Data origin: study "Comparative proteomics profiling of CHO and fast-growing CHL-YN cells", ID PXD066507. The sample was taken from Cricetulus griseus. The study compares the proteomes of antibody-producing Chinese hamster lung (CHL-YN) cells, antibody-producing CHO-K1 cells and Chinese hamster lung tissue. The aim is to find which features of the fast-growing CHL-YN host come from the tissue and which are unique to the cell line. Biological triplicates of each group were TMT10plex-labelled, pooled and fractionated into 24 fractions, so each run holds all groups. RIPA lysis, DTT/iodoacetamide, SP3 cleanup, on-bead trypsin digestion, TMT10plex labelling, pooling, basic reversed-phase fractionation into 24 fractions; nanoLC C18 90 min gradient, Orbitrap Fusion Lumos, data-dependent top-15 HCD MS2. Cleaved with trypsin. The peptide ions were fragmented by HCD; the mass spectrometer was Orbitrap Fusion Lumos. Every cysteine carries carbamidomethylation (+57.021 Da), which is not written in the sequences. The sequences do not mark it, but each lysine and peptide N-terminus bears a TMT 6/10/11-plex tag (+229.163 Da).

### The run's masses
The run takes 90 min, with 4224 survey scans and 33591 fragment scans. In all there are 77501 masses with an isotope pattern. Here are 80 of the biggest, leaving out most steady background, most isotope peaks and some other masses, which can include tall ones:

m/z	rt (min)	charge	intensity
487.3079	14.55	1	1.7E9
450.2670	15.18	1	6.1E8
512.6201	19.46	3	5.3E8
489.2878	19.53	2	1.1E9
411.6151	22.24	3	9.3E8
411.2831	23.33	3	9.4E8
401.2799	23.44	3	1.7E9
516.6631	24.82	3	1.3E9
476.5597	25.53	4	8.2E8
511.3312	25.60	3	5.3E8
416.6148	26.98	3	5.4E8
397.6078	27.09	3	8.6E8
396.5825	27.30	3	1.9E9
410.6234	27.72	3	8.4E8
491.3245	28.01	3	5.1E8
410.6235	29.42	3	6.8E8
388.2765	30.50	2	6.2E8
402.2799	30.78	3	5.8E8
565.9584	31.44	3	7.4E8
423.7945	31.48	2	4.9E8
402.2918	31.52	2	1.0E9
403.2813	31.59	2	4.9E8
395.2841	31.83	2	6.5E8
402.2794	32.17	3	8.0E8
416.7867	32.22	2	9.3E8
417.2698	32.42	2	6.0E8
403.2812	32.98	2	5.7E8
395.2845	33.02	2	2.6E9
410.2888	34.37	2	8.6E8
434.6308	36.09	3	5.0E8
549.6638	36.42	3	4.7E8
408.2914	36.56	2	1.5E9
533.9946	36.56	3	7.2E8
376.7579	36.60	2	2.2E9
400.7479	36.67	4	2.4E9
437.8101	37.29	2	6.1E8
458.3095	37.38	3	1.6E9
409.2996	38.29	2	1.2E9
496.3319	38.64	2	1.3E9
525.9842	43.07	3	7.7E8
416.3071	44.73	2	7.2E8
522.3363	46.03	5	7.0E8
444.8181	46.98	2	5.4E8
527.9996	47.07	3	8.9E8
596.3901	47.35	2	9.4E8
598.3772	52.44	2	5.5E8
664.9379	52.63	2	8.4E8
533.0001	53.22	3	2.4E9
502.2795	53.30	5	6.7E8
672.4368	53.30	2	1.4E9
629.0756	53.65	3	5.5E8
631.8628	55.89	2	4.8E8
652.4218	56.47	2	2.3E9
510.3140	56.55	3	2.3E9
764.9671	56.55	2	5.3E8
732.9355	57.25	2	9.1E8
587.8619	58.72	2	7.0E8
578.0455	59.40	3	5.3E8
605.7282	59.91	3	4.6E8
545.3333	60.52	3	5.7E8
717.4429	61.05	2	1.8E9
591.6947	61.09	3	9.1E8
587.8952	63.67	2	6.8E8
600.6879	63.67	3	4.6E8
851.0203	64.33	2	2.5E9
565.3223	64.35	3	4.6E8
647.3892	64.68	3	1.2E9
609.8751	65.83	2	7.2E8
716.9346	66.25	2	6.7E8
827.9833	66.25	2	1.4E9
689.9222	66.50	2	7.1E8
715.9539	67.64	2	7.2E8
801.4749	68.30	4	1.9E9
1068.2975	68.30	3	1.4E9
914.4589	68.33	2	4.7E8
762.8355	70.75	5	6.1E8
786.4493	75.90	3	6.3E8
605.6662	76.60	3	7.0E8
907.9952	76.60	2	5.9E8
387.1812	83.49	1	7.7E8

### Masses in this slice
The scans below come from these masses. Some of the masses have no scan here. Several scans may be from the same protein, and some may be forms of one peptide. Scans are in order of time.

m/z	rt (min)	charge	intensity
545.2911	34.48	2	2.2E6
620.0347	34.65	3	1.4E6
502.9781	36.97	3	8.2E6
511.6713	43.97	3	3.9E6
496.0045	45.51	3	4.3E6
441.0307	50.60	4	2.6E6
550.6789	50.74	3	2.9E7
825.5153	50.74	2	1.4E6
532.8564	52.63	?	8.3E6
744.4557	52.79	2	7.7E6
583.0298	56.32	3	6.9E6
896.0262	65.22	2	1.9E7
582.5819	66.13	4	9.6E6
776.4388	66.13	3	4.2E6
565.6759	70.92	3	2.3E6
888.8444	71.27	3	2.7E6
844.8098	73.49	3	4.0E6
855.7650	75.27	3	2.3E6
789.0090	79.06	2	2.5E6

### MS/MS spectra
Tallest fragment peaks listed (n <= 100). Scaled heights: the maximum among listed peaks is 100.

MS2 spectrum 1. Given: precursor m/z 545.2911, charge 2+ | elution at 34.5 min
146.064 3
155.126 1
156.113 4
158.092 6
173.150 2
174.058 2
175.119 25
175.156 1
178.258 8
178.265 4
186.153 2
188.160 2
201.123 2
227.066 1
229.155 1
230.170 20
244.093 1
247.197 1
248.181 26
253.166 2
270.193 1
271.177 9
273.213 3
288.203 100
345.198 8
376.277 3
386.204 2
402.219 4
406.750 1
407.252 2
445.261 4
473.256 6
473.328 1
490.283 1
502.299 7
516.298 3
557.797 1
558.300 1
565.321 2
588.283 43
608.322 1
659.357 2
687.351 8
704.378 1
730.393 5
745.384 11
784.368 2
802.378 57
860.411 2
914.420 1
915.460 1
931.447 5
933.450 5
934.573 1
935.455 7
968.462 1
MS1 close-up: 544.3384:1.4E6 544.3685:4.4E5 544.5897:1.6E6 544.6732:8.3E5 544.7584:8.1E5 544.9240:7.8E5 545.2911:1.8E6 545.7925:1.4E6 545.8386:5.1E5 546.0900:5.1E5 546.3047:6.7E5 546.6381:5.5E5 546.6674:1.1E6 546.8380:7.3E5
Suggested sequence: DGADVDLR
P(correct): 99%
From: Caspase-1 (LOC100759171, A0A8C2LN56)
Annotated peaks: 175.119 (y1); 288.203 (y2); 502.299 (y4); 745.384 (y7); 345.198 (b1); 402.219 (b2); 473.256 (b3); 588.283 (b4); 687.351 (b5); 802.378 (b6); 915.460 (b7); 158.092 (y1-17); 270.193 (y2-18); 271.177 (y2-17); 386.204 (y3-17); 784.368 (b6-18); 445.261 (a3); 659.357 (a5); 244.093 (internal GAD); 230.170 (intact tag)

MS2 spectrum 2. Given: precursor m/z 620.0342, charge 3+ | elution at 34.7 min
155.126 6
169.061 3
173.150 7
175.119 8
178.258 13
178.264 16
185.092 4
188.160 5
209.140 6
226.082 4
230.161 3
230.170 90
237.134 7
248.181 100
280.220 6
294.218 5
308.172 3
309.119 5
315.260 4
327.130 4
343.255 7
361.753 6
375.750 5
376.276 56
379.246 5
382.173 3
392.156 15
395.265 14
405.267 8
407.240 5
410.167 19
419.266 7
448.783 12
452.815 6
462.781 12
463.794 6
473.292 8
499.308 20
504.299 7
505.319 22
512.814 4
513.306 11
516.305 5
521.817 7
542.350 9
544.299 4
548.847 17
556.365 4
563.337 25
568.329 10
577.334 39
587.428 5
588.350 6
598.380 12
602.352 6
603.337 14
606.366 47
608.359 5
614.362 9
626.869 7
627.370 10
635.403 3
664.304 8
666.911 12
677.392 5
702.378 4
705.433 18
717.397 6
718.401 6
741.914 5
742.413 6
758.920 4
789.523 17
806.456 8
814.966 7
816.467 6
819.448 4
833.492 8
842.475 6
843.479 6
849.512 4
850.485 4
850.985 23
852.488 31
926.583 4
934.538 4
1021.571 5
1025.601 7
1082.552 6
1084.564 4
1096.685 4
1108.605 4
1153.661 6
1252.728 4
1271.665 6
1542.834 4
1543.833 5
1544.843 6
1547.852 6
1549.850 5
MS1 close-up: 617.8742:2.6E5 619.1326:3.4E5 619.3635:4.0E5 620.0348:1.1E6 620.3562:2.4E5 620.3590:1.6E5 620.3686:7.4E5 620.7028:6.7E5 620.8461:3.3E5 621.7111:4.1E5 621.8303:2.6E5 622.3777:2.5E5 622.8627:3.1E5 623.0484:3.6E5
Suggested sequence: KYSSTQVTEK
P(correct): 99%
From: B-cell receptor-associated protein (Bcap29, G3I7S8)
Annotated peaks: 376.276 (y1); 505.319 (y2); 606.366 (y3); 705.433 (y4); 833.492 (y5); 934.538 (y6); 1021.571 (y7); 1108.605 (y8); 1271.665 (y9); 587.428 (b1); 294.218 (b1^2+); 375.750 (b2^2+); 419.266 (b3^2+); 462.781 (b4^2+); 1025.601 (b5); 513.306 (b5^2+); 1153.661 (b6); 577.334 (b6^2+); 1252.728 (b7); 626.869 (b7^2+); 677.392 (b8^2+); 741.914 (b9^2+); 588.350 (y3-18); 816.467 (y5-17); 504.299 (b5-18^2+); 568.329 (b6-18^2+); 614.362 (precursor-17^3+); 230.170 (intact tag); 627.370 (b7^2+ M+1); 742.413 (b9^2+ M+1)

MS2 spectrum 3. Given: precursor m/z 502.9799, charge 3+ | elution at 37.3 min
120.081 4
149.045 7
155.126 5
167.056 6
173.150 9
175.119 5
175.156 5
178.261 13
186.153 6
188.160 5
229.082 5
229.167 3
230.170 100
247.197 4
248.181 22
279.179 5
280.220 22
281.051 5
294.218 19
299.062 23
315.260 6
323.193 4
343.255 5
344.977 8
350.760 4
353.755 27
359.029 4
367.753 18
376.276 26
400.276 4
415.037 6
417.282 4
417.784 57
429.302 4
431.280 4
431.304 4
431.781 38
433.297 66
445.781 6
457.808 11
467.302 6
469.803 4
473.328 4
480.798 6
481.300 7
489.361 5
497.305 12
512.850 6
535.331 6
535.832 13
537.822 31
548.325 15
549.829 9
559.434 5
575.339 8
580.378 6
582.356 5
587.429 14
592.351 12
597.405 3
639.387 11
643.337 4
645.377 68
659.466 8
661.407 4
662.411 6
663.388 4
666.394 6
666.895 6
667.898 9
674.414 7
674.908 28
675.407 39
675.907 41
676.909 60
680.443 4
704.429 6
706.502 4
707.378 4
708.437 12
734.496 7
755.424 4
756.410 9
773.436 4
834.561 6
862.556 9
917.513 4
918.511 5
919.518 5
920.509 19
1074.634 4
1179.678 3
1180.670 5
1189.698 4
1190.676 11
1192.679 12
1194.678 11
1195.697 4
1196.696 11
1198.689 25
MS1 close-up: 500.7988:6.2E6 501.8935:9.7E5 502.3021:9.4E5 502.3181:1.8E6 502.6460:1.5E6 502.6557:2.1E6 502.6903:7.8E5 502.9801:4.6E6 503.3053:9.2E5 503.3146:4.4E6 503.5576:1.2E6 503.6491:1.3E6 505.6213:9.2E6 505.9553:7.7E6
Suggested sequence: KFQPDGK
P(correct): 99%
From: Pumilio homolog 3 (Pum3, A0A9J7GRI4)
Annotated peaks: 376.276 (y1); 433.297 (y2); 548.325 (y3); 645.377 (y4); 323.193 (y4^2+); 773.436 (y5); 920.509 (y6); 587.429 (b1); 294.218 (b1^2+); 734.496 (b2); 367.753 (b2^2+); 862.556 (b3); 431.781 (b3^2+); 1074.634 (b5); 537.822 (b5^2+); 755.424 (y5-18); 756.410 (y5-17); 559.434 (a1); 706.502 (a2); 834.561 (a3); 497.305 (precursor-17^3+); 120.081 (immonium F); 230.170 (intact tag)

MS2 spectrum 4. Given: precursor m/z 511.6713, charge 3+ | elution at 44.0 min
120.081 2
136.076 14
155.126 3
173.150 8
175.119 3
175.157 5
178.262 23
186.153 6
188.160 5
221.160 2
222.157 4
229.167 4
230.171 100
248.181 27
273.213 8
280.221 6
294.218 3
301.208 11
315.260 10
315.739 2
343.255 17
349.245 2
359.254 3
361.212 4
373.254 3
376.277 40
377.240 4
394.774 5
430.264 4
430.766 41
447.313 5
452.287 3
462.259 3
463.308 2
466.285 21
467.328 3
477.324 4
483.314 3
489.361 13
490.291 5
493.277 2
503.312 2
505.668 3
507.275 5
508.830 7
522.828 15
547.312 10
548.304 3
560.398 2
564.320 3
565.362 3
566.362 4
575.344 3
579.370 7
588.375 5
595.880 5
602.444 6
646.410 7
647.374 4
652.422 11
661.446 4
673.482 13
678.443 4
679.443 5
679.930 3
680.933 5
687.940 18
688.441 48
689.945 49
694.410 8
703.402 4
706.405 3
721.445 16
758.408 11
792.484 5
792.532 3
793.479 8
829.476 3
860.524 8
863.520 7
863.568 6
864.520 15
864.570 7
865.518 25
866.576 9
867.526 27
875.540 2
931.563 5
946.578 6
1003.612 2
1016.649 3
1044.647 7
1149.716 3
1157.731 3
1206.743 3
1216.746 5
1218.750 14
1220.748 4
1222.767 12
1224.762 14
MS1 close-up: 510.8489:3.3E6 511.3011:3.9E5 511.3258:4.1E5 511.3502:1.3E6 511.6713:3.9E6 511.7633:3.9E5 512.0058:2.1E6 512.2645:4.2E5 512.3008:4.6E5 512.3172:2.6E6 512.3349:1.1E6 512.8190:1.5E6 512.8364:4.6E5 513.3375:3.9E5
Suggested sequence: KASDALLK
P(correct): 99%
From: B-cell receptor-associated protein (Bcap29, G3I7S8)
Annotated peaks: 376.277 (y1); 489.361 (y2); 602.444 (y3); 673.482 (y4); 875.540 (y6); 946.578 (y7); 294.218 (b1^2+); 373.254 (b3^2+); 860.524 (b4); 430.766 (b4^2+); 931.563 (b5); 466.285 (b5^2+); 1044.647 (b6); 522.828 (b6^2+); 1157.731 (b7); 579.370 (b7^2+); 1016.649 (a6); 505.668 (precursor-18^3+); 230.171 (intact tag)

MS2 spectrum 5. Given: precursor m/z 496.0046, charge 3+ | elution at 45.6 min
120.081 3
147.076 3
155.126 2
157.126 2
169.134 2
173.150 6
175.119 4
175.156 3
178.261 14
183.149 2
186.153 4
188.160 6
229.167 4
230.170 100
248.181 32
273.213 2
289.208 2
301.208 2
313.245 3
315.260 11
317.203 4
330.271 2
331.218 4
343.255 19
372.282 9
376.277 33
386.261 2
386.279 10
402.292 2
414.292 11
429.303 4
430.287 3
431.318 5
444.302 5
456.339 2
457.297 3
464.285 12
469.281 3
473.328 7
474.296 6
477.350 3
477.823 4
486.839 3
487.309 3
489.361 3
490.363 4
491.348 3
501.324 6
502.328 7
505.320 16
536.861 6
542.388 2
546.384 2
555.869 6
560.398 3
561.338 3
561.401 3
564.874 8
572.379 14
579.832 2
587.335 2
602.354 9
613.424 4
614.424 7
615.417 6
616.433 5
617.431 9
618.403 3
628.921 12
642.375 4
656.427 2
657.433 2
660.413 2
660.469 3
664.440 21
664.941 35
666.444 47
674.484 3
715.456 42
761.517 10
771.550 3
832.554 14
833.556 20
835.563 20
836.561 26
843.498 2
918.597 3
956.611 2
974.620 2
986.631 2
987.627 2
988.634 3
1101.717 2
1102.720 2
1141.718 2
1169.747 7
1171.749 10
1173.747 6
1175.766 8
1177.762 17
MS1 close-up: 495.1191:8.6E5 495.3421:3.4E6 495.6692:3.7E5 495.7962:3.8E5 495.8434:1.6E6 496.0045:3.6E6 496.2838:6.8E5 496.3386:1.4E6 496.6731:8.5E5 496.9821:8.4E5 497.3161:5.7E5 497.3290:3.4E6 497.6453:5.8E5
Suggested sequence: LAKPLEK
P(correct): 99%
From: DBIRD complex subunit ZNF326 (Znf326, A0A9J7GB86)
Annotated peaks: 376.277 (y1); 505.320 (y2); 618.403 (y3); 715.456 (y4); 536.861 (y5^2+); 572.379 (y6^2+); 343.255 (b1); 414.292 (b2); 771.550 (b3); 386.279 (b3^2+); 491.348 (b5^2+); 555.869 (b6^2+); 487.309 (y2-18); 315.260 (a1); 230.170 (intact tag)

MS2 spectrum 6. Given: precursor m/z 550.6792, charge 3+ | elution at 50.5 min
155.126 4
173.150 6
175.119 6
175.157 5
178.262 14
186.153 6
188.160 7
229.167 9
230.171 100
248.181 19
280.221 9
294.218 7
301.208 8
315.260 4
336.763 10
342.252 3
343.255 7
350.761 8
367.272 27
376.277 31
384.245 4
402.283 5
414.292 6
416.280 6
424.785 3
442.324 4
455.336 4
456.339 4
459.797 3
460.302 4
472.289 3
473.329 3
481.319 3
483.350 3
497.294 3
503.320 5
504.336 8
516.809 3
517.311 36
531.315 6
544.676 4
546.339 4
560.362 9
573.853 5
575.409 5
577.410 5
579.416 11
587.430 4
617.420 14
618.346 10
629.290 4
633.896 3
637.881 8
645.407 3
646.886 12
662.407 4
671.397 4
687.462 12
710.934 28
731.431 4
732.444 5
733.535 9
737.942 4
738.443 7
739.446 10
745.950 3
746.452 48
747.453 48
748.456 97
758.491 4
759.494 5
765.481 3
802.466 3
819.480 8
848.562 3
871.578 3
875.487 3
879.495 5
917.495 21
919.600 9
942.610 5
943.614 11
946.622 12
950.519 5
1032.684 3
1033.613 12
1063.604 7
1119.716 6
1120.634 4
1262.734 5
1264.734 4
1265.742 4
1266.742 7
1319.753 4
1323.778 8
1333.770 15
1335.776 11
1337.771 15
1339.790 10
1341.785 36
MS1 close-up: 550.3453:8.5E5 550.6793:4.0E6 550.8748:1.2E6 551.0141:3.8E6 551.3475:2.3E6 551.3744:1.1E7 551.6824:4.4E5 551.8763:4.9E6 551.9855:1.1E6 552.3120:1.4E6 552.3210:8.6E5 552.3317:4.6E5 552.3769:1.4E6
Suggested sequence: KLMSDLQK
P(correct): 98%
From: Pumilio homolog 3 (Pum3, A0A9J7GRI4)
Annotated peaks: 376.277 (y1); 504.336 (y2); 617.420 (y3); 732.444 (y4); 819.480 (y5); 950.519 (y6); 1063.604 (y7); 587.430 (b1); 294.218 (b1^2+); 350.761 (b2^2+); 416.280 (b3^2+); 459.797 (b4^2+); 1033.613 (b5); 517.311 (b5^2+); 573.853 (b6^2+); 637.881 (b7^2+); 544.676 (precursor-18^3+); 230.171 (intact tag)
Likely interfering peptide: PGFSIADKK, 3+, precursor 550.68. Ions: 384.245 (b2); 531.315 (b3); 618.346 (b4); 731.431 (b5); 733.535 (y2); 802.466 (b6); 848.562 (y3); 917.495 (b7); 919.600 (y4); 1032.684 (y5); 1119.716 (y6)

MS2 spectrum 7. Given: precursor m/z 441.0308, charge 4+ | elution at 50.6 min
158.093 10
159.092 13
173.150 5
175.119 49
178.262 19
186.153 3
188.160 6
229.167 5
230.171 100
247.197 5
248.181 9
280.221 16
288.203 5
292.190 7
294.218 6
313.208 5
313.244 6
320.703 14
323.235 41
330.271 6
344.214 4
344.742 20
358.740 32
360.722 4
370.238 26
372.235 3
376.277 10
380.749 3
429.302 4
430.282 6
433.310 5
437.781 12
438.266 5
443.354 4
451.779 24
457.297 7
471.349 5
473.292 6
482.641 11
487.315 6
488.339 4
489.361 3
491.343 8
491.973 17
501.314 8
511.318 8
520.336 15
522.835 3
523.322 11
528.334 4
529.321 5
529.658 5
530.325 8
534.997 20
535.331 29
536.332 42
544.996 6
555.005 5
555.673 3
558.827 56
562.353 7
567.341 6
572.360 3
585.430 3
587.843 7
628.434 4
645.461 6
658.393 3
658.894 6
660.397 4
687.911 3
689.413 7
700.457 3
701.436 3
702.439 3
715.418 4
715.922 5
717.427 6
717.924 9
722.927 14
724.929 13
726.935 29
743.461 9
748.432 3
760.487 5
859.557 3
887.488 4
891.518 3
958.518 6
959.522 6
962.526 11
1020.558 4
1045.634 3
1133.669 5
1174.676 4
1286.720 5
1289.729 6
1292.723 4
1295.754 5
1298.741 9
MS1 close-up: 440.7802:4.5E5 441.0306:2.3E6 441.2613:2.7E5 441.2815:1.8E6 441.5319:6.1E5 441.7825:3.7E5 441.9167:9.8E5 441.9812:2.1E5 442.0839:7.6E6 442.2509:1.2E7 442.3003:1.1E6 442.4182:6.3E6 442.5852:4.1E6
Suggested sequence: KEWVDKLR
P(correct): 99%
From: Bifunctional purine biosynthesis protein ATIC (Atic, G3I1V4)
Annotated peaks: 175.119 (y1); 288.203 (y2); 645.461 (y3); 323.235 (y3^2+); 760.487 (y4); 380.749 (y4^2+); 859.557 (y5); 430.282 (y5^2+); 1045.634 (y6); 523.322 (y6^2+); 1174.676 (y7); 587.843 (y7^2+); 294.218 (b1^2+); 358.740 (b2^2+); 451.779 (b3^2+); 501.314 (b4^2+); 558.827 (b5^2+); 491.973 (b6^3+); 158.093 (y1-17); 628.434 (y3-17); 743.461 (y4-17); 372.235 (y4-17^2+); 572.360 (internal VDK); 159.092 (immonium W); 230.171 (intact tag)

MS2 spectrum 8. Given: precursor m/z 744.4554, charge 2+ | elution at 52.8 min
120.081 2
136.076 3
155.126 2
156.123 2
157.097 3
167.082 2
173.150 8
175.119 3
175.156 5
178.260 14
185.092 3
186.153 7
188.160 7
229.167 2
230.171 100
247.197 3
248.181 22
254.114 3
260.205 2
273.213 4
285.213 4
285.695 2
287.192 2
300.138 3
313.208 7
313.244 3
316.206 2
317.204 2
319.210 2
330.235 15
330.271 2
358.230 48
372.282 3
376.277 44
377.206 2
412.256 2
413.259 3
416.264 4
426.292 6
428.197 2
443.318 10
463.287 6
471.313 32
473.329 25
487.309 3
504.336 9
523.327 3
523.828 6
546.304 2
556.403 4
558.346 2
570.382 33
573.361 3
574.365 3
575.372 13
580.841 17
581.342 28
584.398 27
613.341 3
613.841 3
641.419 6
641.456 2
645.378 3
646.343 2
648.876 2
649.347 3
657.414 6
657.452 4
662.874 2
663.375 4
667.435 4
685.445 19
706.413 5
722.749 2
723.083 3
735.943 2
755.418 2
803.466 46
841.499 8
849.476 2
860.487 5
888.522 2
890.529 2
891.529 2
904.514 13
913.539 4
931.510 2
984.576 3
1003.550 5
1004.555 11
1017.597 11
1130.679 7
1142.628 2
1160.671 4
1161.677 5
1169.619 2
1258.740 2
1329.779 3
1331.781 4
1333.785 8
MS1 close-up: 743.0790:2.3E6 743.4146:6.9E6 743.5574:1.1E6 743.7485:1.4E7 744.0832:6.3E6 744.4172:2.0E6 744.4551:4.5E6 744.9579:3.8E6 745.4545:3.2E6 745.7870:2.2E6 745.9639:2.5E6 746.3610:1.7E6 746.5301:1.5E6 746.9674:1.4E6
Suggested sequence: QILTPMAQK
P(correct): 99%
From: Pumilio homolog 3 (Pum3, A0A9J7GRI4)
Annotated peaks: 376.277 (y1); 504.336 (y2); 575.372 (y3); 706.413 (y4); 803.466 (y5); 904.514 (y6); 1017.597 (y7); 1130.679 (y8); 358.230 (b1); 471.313 (b2); 584.398 (b3); 685.445 (b4); 913.539 (b6); 984.576 (b7); 487.309 (y2-17); 558.346 (y3-17); 667.435 (b4-18); 330.235 (a1); 443.318 (a2); 556.403 (a3); 657.452 (a4); 735.943 (precursor-17^2+); 300.138 (internal PMA); 428.197 (internal PMAQ); 230.171 (intact tag)

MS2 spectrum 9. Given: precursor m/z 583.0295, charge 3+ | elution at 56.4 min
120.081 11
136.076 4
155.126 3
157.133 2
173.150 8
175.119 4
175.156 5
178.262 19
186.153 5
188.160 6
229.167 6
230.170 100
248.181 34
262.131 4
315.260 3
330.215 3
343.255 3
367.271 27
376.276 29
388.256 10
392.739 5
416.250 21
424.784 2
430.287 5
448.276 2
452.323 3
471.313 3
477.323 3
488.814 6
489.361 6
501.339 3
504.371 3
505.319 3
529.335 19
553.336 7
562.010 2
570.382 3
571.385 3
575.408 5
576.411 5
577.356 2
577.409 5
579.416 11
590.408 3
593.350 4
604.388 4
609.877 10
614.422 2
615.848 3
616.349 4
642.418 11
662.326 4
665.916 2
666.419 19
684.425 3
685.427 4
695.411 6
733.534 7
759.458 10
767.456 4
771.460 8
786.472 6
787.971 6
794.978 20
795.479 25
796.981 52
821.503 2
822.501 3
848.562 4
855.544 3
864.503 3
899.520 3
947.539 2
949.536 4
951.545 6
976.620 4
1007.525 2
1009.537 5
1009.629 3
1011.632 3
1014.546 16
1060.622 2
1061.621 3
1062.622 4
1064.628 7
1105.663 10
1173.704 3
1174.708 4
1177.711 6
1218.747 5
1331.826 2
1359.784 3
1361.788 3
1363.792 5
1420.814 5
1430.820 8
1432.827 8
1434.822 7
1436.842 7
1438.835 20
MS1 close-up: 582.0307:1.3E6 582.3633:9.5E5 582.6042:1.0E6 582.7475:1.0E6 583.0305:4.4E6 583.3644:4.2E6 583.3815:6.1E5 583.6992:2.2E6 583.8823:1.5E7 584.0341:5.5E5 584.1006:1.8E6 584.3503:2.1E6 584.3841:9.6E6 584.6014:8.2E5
Suggested sequence: WLIEQDKK
P(correct): 99%
From: Pumilio homolog 3 (Pum3, A0A9J7GRI4)
Annotated peaks: 376.276 (y1); 733.534 (y2); 367.271 (y2^2+); 848.562 (y3); 424.784 (y3^2+); 976.620 (y4); 488.814 (y4^2+); 1105.663 (y5); 553.336 (y5^2+); 1218.747 (y6); 609.877 (y6^2+); 1331.826 (y7); 666.419 (y7^2+); 416.250 (b1); 529.335 (b2); 642.418 (b3); 771.460 (b4); 899.520 (b5); 1014.546 (b6); 388.256 (a1); 501.339 (a2); 614.422 (a3); 577.356 (precursor-17^3+); 230.170 (intact tag)

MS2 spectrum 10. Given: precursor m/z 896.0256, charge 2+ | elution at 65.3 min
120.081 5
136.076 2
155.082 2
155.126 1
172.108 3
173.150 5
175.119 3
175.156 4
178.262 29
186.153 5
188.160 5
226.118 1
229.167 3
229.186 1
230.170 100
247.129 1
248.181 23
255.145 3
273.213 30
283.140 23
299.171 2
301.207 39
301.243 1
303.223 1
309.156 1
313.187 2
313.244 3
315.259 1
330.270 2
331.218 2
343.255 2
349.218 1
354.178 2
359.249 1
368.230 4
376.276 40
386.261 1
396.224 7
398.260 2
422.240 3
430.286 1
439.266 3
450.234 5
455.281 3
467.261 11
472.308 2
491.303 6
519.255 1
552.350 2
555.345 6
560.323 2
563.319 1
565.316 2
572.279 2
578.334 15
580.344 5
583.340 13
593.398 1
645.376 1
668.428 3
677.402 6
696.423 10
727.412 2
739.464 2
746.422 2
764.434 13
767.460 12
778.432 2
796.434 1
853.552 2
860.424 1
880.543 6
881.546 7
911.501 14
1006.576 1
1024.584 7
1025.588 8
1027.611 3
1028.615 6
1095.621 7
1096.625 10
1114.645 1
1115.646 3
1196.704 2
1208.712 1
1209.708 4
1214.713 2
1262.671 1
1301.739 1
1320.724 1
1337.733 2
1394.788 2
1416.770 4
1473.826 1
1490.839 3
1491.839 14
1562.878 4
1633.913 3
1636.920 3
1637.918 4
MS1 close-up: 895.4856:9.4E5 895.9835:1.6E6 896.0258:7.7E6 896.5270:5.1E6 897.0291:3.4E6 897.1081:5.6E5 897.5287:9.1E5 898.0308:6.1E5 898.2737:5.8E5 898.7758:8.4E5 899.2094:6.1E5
Suggested sequence: APGQLALFSVSDK
P(correct): 99%
From: Bifunctional purine biosynthesis protein ATIC (Atic, G3I1V4)
Annotated peaks: 376.276 (y1); 491.303 (y2); 578.334 (y3); 677.402 (y4); 764.434 (y5); 911.501 (y6); 1024.584 (y7); 1095.621 (y8); 1208.712 (y9); 1490.839 (y12); 301.207 (b1); 398.260 (b2); 455.281 (b3); 583.340 (b4); 696.423 (b5); 767.460 (b6); 880.543 (b7); 1027.611 (b8); 1114.645 (b9); 359.249 (y1-17); 560.323 (y3-18); 746.422 (y5-18); 1006.576 (y7-18); 1096.625 (b9-18); 273.213 (a1); 555.345 (a4); 668.428 (a5); 739.464 (a6); 155.082 (internal PG); 283.140 (internal PGQ); 299.171 (internal GQL); 313.187 (internal QLA); 396.224 (internal PGQL); 467.261 (internal PGQLA); 580.344 (internal PGQLAL); 120.081 (immonium F); 230.170 (intact tag); 1025.588 (y7 M+1)

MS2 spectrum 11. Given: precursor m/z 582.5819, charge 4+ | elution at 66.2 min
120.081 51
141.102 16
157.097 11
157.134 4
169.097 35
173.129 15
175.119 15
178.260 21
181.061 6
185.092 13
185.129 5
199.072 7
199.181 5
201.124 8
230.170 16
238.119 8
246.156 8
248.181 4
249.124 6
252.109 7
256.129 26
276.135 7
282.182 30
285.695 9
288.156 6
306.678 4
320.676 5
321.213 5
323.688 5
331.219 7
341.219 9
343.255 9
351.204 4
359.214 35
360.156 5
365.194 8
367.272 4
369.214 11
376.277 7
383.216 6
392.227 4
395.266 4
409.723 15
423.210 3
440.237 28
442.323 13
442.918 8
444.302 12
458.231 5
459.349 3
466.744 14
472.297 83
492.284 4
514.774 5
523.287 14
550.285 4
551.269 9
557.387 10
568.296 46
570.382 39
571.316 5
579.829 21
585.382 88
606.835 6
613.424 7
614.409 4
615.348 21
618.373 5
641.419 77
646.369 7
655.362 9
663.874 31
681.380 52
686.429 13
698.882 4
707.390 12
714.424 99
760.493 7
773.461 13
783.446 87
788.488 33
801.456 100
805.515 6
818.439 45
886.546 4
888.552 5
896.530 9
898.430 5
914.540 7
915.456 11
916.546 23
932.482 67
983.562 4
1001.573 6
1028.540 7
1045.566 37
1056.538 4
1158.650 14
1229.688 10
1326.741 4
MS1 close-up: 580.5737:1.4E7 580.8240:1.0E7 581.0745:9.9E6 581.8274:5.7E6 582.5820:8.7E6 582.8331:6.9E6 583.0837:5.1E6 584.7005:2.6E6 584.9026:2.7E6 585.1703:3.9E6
Suggested sequence: ELLESISPALLNHLQGHAR
P(correct): 99%
From: Pumilio homolog 3 (Pum3, A0A9J7GRI4)
Annotated peaks: 175.119 (y1); 246.156 (y2); 383.216 (y3); 440.237 (y4); 568.296 (y5); 681.380 (y6); 818.439 (y7); 409.723 (y7^2+); 932.482 (y8); 466.744 (y8^2+); 1045.566 (y9); 523.287 (y9^2+); 1158.650 (y10); 579.829 (y10^2+); 1229.688 (y11); 615.348 (y11^2+); 1326.741 (y12); 663.874 (y12^2+); 442.918 (y12^3+); 707.390 (y13^2+); 359.214 (b1); 472.297 (b2); 585.382 (b3); 714.424 (b4); 801.456 (b5); 914.540 (b6); 1001.573 (b7); 423.210 (y4-17); 551.269 (y5-17); 276.135 (y5-17^2+); 915.456 (y8-17); 458.231 (y8-17^2+); 1028.540 (y9-17); 514.774 (y9-17^2+); 571.316 (y10-17^2+); 606.835 (y11-17^2+); 655.362 (y12-17^2+); 698.882 (y13-17^2+); 783.446 (b5-18); 896.530 (b6-18); 983.562 (b7-18); 331.219 (a1); 444.302 (a2); 557.387 (a3); 686.429 (a4); 773.461 (a5); 886.546 (a6); 141.102 (internal PA-28); 157.097 (internal SP-28); 157.134 (internal AL-28); 169.097 (internal PA); 173.129 (internal SI-28); 185.092 (internal SP); 185.129 (internal AL); 201.124 (internal SI); 238.119 (internal SPA-18); 252.109 (internal NH); 256.129 (internal SPA); 282.182 (internal PAL); 288.156 (internal SIS); 341.219 (internal LLN); 365.194 (internal LNH); 369.214 (internal ISPA); 395.266 (internal PALL); 646.369 (internal PALLNH); 230.170 (intact tag)

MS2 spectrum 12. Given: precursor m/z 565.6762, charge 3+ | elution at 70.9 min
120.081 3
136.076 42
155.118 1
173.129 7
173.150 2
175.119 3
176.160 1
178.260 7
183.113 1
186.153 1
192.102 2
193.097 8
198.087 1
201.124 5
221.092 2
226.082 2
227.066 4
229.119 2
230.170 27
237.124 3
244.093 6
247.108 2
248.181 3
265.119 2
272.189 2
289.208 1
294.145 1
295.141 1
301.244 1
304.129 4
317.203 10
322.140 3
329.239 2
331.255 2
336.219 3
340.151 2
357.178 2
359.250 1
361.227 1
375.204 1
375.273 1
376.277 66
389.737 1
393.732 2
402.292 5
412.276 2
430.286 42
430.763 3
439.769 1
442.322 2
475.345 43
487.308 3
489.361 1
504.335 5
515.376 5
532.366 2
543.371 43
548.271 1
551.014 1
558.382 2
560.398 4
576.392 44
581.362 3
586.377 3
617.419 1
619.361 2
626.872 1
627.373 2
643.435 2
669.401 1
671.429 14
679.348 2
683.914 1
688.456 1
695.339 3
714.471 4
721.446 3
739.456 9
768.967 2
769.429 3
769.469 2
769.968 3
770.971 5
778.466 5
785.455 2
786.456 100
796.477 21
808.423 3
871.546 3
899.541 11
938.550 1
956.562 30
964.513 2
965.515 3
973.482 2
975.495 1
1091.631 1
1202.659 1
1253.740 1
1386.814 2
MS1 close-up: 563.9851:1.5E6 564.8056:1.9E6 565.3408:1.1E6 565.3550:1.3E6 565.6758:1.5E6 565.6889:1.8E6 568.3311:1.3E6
Suggested sequence: SLLQDLGYTVK
P(correct): 99%
From: Caspase-1 (LOC100759171, A0A8C2LN56)
Annotated peaks: 376.277 (y1); 475.345 (y2); 576.392 (y3); 739.456 (y4); 796.477 (y5); 317.203 (b1); 430.286 (b2); 543.371 (b3); 671.429 (b4); 786.456 (b5); 899.541 (b6); 956.562 (b7); 359.250 (y1-17); 558.382 (y3-18); 721.446 (y4-18); 361.227 (y4-18^2+); 778.466 (y5-18); 389.737 (y5-18^2+); 412.276 (b2-18); 769.429 (b5-17); 938.550 (b7-18); 1202.659 (b9-18); 289.208 (a1); 402.292 (a2); 515.376 (a3); 643.435 (a4); 871.546 (a6); 173.129 (internal TV-28); 183.113 (internal TV-18); 193.097 (internal GY-28); 201.124 (internal TV); 221.092 (internal GY); 229.119 (internal DL); 237.124 (internal YT-28); 244.093 (internal QD); 247.108 (internal YT-18); 265.119 (internal YT); 304.129 (internal GYT-18); 322.140 (internal GYT); 357.178 (internal LQD); 136.076 (immonium Y); 230.170 (intact tag)

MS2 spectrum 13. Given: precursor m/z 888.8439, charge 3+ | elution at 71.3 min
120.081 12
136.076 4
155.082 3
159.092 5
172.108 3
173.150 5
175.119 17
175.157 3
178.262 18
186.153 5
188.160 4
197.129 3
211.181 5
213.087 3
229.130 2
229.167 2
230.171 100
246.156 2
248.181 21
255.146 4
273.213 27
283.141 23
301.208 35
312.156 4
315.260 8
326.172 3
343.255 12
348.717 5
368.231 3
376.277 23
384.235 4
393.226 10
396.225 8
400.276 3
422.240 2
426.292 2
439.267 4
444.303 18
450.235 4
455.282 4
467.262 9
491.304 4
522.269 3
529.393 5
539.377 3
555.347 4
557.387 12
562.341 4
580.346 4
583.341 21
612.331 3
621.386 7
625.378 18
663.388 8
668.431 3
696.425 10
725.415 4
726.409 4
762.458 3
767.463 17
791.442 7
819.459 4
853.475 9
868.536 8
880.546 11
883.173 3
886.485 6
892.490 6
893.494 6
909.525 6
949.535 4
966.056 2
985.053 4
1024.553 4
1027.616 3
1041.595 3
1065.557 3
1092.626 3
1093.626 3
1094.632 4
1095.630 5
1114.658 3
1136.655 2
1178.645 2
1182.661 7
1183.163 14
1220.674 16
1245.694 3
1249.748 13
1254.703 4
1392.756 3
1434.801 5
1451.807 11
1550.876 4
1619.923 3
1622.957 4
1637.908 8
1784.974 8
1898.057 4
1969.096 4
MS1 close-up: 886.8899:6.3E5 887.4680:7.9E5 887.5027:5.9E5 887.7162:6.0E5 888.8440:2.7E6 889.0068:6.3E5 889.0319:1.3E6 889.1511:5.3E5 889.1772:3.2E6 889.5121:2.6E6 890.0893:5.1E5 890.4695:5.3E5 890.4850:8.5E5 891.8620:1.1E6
Relative to scan 10, this peptide measures about 873.47 Da heavier. Shared peaks include that scan's b1, b3, b4, b5, b6, b7 and b8. Shifted by that mass: scan 10's y1 to 1249.748 (y9 here), y3 to 1451.807 (y11 here), y4 to 1550.876 (y12 here), y5 to 1637.908 (y13 here), y6 to 1784.974 (y14 here).
Suggested sequence: APGQLALFSVSDKTGLVEFAR
P(correct): 99%
From: Bifunctional purine biosynthesis protein ATIC (Atic, G3I1V4)
Annotated peaks: 175.119 (y1); 246.156 (y2); 393.226 (y3); 522.269 (y4); 791.442 (y7); 396.225 (y7^2+); 892.490 (y8); 1249.748 (y9); 625.378 (y9^2+); 1451.807 (y11); 726.409 (y11^2+); 1550.876 (y12); 1637.908 (y13); 819.459 (y13^2+); 1784.974 (y14); 1898.057 (y15); 949.535 (y15^2+); 1969.096 (y16); 985.053 (y16^2+); 1041.595 (y17^2+); 1182.661 (y20^2+); 301.208 (b1); 455.282 (b3); 583.341 (b4); 696.425 (b5); 767.463 (b6); 880.546 (b7); 1027.616 (b8); 966.056 (b15^2+); 1136.655 (b18^2+); 229.130 (y2-17); 273.213 (a1); 555.347 (a4); 668.431 (a5); 883.173 (precursor-17^3+); 283.141 (internal PGQ); 467.262 (internal PGQLA); 580.346 (internal PGQLAL); 120.081 (immonium F); 230.171 (intact tag); 893.494 (y8 M+1); 1183.163 (y20^2+ M+1)
Likely interfering peptide: ITLPVDFVTADK, 2+, precursor 889.03. Ions: 376.277 (y1); 444.303 (b2); 491.304 (y2); 557.387 (b3); 562.341 (y3); 663.388 (y4); 762.458 (y5); 868.536 (b6); 909.525 (y6); 1024.553 (y7); 1220.674 (y9); 1434.801 (y11)

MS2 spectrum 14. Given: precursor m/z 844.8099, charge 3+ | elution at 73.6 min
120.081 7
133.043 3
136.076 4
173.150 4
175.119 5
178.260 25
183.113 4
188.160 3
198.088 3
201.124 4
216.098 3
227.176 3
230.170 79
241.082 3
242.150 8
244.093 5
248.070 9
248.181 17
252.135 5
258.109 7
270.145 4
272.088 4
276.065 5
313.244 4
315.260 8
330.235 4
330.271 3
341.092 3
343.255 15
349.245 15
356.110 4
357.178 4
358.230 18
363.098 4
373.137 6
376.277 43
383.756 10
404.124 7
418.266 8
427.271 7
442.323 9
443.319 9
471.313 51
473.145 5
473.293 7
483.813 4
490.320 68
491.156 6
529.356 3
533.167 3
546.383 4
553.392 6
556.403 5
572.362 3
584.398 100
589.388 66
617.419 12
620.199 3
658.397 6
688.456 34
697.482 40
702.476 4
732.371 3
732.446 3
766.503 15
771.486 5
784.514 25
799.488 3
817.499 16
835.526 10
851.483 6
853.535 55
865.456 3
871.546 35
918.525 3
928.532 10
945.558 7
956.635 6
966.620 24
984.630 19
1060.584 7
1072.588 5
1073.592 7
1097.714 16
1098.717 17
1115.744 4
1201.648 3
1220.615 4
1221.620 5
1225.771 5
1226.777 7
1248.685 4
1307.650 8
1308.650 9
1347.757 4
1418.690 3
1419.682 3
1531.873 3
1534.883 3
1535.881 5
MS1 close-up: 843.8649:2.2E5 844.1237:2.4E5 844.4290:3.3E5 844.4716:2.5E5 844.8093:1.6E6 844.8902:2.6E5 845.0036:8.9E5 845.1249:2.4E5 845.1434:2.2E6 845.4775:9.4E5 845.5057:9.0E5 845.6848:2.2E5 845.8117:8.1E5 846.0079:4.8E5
Suggested sequence: GAIILSSLLQSCDQEVVNK
P(correct): 99%
From: Pumilio homolog 3 (Pum3, A0A9J7GRI4)
Annotated peaks: 376.277 (y1); 490.320 (y2); 589.388 (y3); 688.456 (y4); 817.499 (y5); 945.558 (y6); 1060.584 (y7); 1220.615 (y8); 1307.650 (y9); 358.230 (b2); 471.313 (b3); 584.398 (b4); 697.482 (b5); 784.514 (b6); 871.546 (b7); 984.630 (b8); 1097.714 (b9); 1225.771 (b10); 473.293 (y2-17); 572.362 (y3-17); 799.488 (y5-18); 928.532 (y6-17); 1418.690 (y10-17); 766.503 (b6-18); 853.535 (b7-18); 966.620 (b8-18); 330.235 (a2); 443.319 (a3); 556.403 (a4); 956.635 (a8); 183.113 (internal LS-18); 198.088 (internal QS-18); 201.124 (internal LS); 216.098 (internal QS); 227.176 (internal II); 242.150 (internal LQ); 244.093 (internal DQ); 248.070 (internal SC); 258.109 (internal QE); 276.065 (internal CD); 357.178 (internal QEV); 363.098 (internal SCD); 373.137 (internal DQE); 404.124 (internal CDQ); 491.156 (internal QSCD); 533.167 (internal CDQE); 133.043 (immonium C(cam)); 230.170 (intact tag); 1098.717 (b9 M+1); 1221.620 (y8 M+1); 1226.777 (b10 M+1); 1308.650 (y9 M+1); 1419.682 (y10-17 M+1)
Likely interfering peptide: LVSELWDAGIK, 2+, precursor 845.00. Ions: 442.323 (b2); 529.356 (b3); 546.383 (y3); 617.419 (y4); 658.397 (b4); 732.446 (y5); 771.486 (b5); 918.525 (y6); 1072.588 (b7)

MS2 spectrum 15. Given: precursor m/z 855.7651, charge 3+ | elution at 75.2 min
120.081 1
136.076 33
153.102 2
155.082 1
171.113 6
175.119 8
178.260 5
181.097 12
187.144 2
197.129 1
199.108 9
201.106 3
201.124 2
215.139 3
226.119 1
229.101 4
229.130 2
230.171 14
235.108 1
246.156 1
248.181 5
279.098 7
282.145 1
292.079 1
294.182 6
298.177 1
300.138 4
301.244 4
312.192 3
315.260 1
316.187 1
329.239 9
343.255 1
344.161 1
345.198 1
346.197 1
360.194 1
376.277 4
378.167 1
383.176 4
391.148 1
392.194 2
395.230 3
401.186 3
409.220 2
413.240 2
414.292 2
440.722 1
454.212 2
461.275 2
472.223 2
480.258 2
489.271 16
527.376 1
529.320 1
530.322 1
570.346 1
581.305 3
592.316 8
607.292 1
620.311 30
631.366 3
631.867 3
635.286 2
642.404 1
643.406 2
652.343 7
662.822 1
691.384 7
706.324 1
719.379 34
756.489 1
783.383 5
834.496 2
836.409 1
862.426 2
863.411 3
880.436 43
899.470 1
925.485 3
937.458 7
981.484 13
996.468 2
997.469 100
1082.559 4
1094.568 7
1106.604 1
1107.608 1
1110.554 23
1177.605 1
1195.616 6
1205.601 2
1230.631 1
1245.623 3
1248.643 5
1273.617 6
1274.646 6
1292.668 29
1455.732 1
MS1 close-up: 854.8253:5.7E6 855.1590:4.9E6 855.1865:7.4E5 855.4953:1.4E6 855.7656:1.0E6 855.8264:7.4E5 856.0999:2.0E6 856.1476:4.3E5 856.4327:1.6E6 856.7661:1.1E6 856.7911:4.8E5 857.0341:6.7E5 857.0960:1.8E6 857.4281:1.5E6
Suggested sequence: VCMVYDLYPTLTPMATAYAR
P(correct): 99%
From: Bifunctional purine biosynthesis protein ATIC (Atic, G3I1V4)
Annotated peaks: 175.119 (y1); 246.156 (y2); 409.220 (y3); 480.258 (y4); 581.305 (y5); 652.343 (y6); 783.383 (y7); 392.194 (y7^2+); 880.436 (y8); 440.722 (y8^2+); 981.484 (y9); 1094.568 (y10); 1195.616 (y11); 1292.668 (y12); 1455.732 (y13); 329.239 (b1); 489.271 (b2); 620.311 (b3); 719.379 (b4); 997.469 (b6); 1110.554 (b7); 1273.617 (b8); 229.130 (y2-17); 862.426 (y8-18); 863.411 (y8-17); 1177.605 (y11-18); 301.244 (a1); 461.275 (a2); 592.316 (a3); 691.384 (a4); 1082.559 (a7); 1245.623 (a8); 171.113 (internal PT-28); 181.097 (internal PT-18); 187.144 (internal TL-28); 197.129 (internal TL-18); 199.108 (internal PT); 201.106 (internal PM-28); 215.139 (internal TL); 229.101 (internal PM); 235.108 (internal AY); 279.098 (internal YD); 292.079 (internal CM); 294.182 (internal PTL-18); 298.177 (internal TLT-18); 300.138 (internal PMA); 312.192 (internal PTL); 316.187 (internal TLT); 378.167 (internal VYD); 391.148 (internal CMV); 401.186 (internal TPMA); 413.240 (internal PTLT); 472.223 (internal PMATA); 635.286 (internal PMATAY); 136.076 (immonium Y); 230.171 (intact tag)

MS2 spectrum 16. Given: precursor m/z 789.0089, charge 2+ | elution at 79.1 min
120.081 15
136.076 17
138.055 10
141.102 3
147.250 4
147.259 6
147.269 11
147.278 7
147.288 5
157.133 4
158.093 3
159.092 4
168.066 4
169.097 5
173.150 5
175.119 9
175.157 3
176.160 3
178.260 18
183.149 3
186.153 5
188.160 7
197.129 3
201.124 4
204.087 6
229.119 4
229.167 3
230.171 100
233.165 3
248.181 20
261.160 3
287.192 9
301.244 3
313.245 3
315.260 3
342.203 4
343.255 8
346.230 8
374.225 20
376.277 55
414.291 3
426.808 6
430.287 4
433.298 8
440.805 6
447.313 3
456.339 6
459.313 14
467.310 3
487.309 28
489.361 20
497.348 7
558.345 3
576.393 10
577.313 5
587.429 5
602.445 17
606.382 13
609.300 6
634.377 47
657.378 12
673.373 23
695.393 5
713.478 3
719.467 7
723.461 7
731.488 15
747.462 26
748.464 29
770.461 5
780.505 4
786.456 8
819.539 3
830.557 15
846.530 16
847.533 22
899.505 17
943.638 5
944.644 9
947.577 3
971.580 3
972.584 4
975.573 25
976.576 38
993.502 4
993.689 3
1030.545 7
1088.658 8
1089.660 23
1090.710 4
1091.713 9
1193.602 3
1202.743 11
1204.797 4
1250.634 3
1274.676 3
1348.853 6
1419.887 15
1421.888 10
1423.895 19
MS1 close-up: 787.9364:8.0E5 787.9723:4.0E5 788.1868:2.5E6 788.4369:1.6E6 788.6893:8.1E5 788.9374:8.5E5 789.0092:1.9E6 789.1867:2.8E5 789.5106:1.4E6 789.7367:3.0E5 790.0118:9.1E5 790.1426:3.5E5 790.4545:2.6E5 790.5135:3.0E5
Suggested sequence: GSLFIVELIK
P(correct): 99%
From: Caspase-1 (LOC100759171, A0A8C2LN56)
Annotated peaks: 376.277 (y1); 489.361 (y2); 602.445 (y3); 731.488 (y4); 830.557 (y5); 943.638 (y6); 1090.710 (y7); 287.192 (b1); 374.225 (b2); 487.309 (b3); 634.377 (b4); 747.462 (b5); 846.530 (b6); 975.573 (b7); 1088.658 (b8); 713.478 (y4-18); 346.230 (a2); 459.313 (a3); 606.382 (a4); 719.467 (a5); 947.577 (a7); 342.203 (internal IVE); 120.081 (immonium F); 230.171 (intact tag)

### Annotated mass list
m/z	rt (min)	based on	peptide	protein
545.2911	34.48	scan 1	DGADVDLR	Caspase-1 (A0A8C2LN56)
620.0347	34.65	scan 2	KYSSTQVTEK	Bcap29
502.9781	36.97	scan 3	KFQPDGK	Pum3
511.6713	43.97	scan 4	KASDALLK	Bcap29
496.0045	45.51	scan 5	LAKPLEK	Znf326
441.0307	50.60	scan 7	KEWVDKLR	Atic
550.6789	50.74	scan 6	KLMSDLQK	Pum3
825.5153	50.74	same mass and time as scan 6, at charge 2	KLMSDLQK	Pum3
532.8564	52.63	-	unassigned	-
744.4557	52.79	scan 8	QILTPMAQK	Pum3
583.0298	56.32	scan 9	WLIEQDKK	Pum3
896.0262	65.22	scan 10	APGQLALFSVSDK	Atic
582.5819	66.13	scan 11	ELLESISPALLNHLQGHAR	Pum3
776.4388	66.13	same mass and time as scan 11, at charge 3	ELLESISPALLNHLQGHAR	Pum3
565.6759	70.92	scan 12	SLLQDLGYTVK	Caspase-1 (A0A8C2LN56)
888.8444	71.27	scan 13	APGQLALFSVSDKTGLVEFAR	Atic
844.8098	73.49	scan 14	GAIILSSLLQSCDQEVVNK	Pum3
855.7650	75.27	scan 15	VCMVYDLYPTLTPMATAYAR	Atic
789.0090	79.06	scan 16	GSLFIVELIK	Caspase-1 (A0A8C2LN56)

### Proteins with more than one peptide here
- Scans 1, 12 and 16: 3 peptides of Caspase-1 (LOC100759171, A0A8C2LN56). These scans cover residues 179-186, 190-200 and 344-353 of its 402 residues.
- Scans 2 and 4: 2 peptides of B-cell receptor-associated protein (Bcap29, G3I7S8). These scans cover residues 72-81 and 193-200 of its 241 residues.
- Scans 3, 6, 8, 9, 11 and 14: 6 peptides of Pumilio homolog 3 (Pum3, A0A9J7GRI4). These scans cover residues 107-113, 171-178, 325-333, 495-513, 574-581 and 613-631 of its 662 residues.
- Scans 7, 10, 13 and 15: 4 peptides of Bifunctional purine biosynthesis protein ATIC (Atic, G3I1V4). These scans cover residues 2-22, 286-305 and 525-532 of its 592 residues.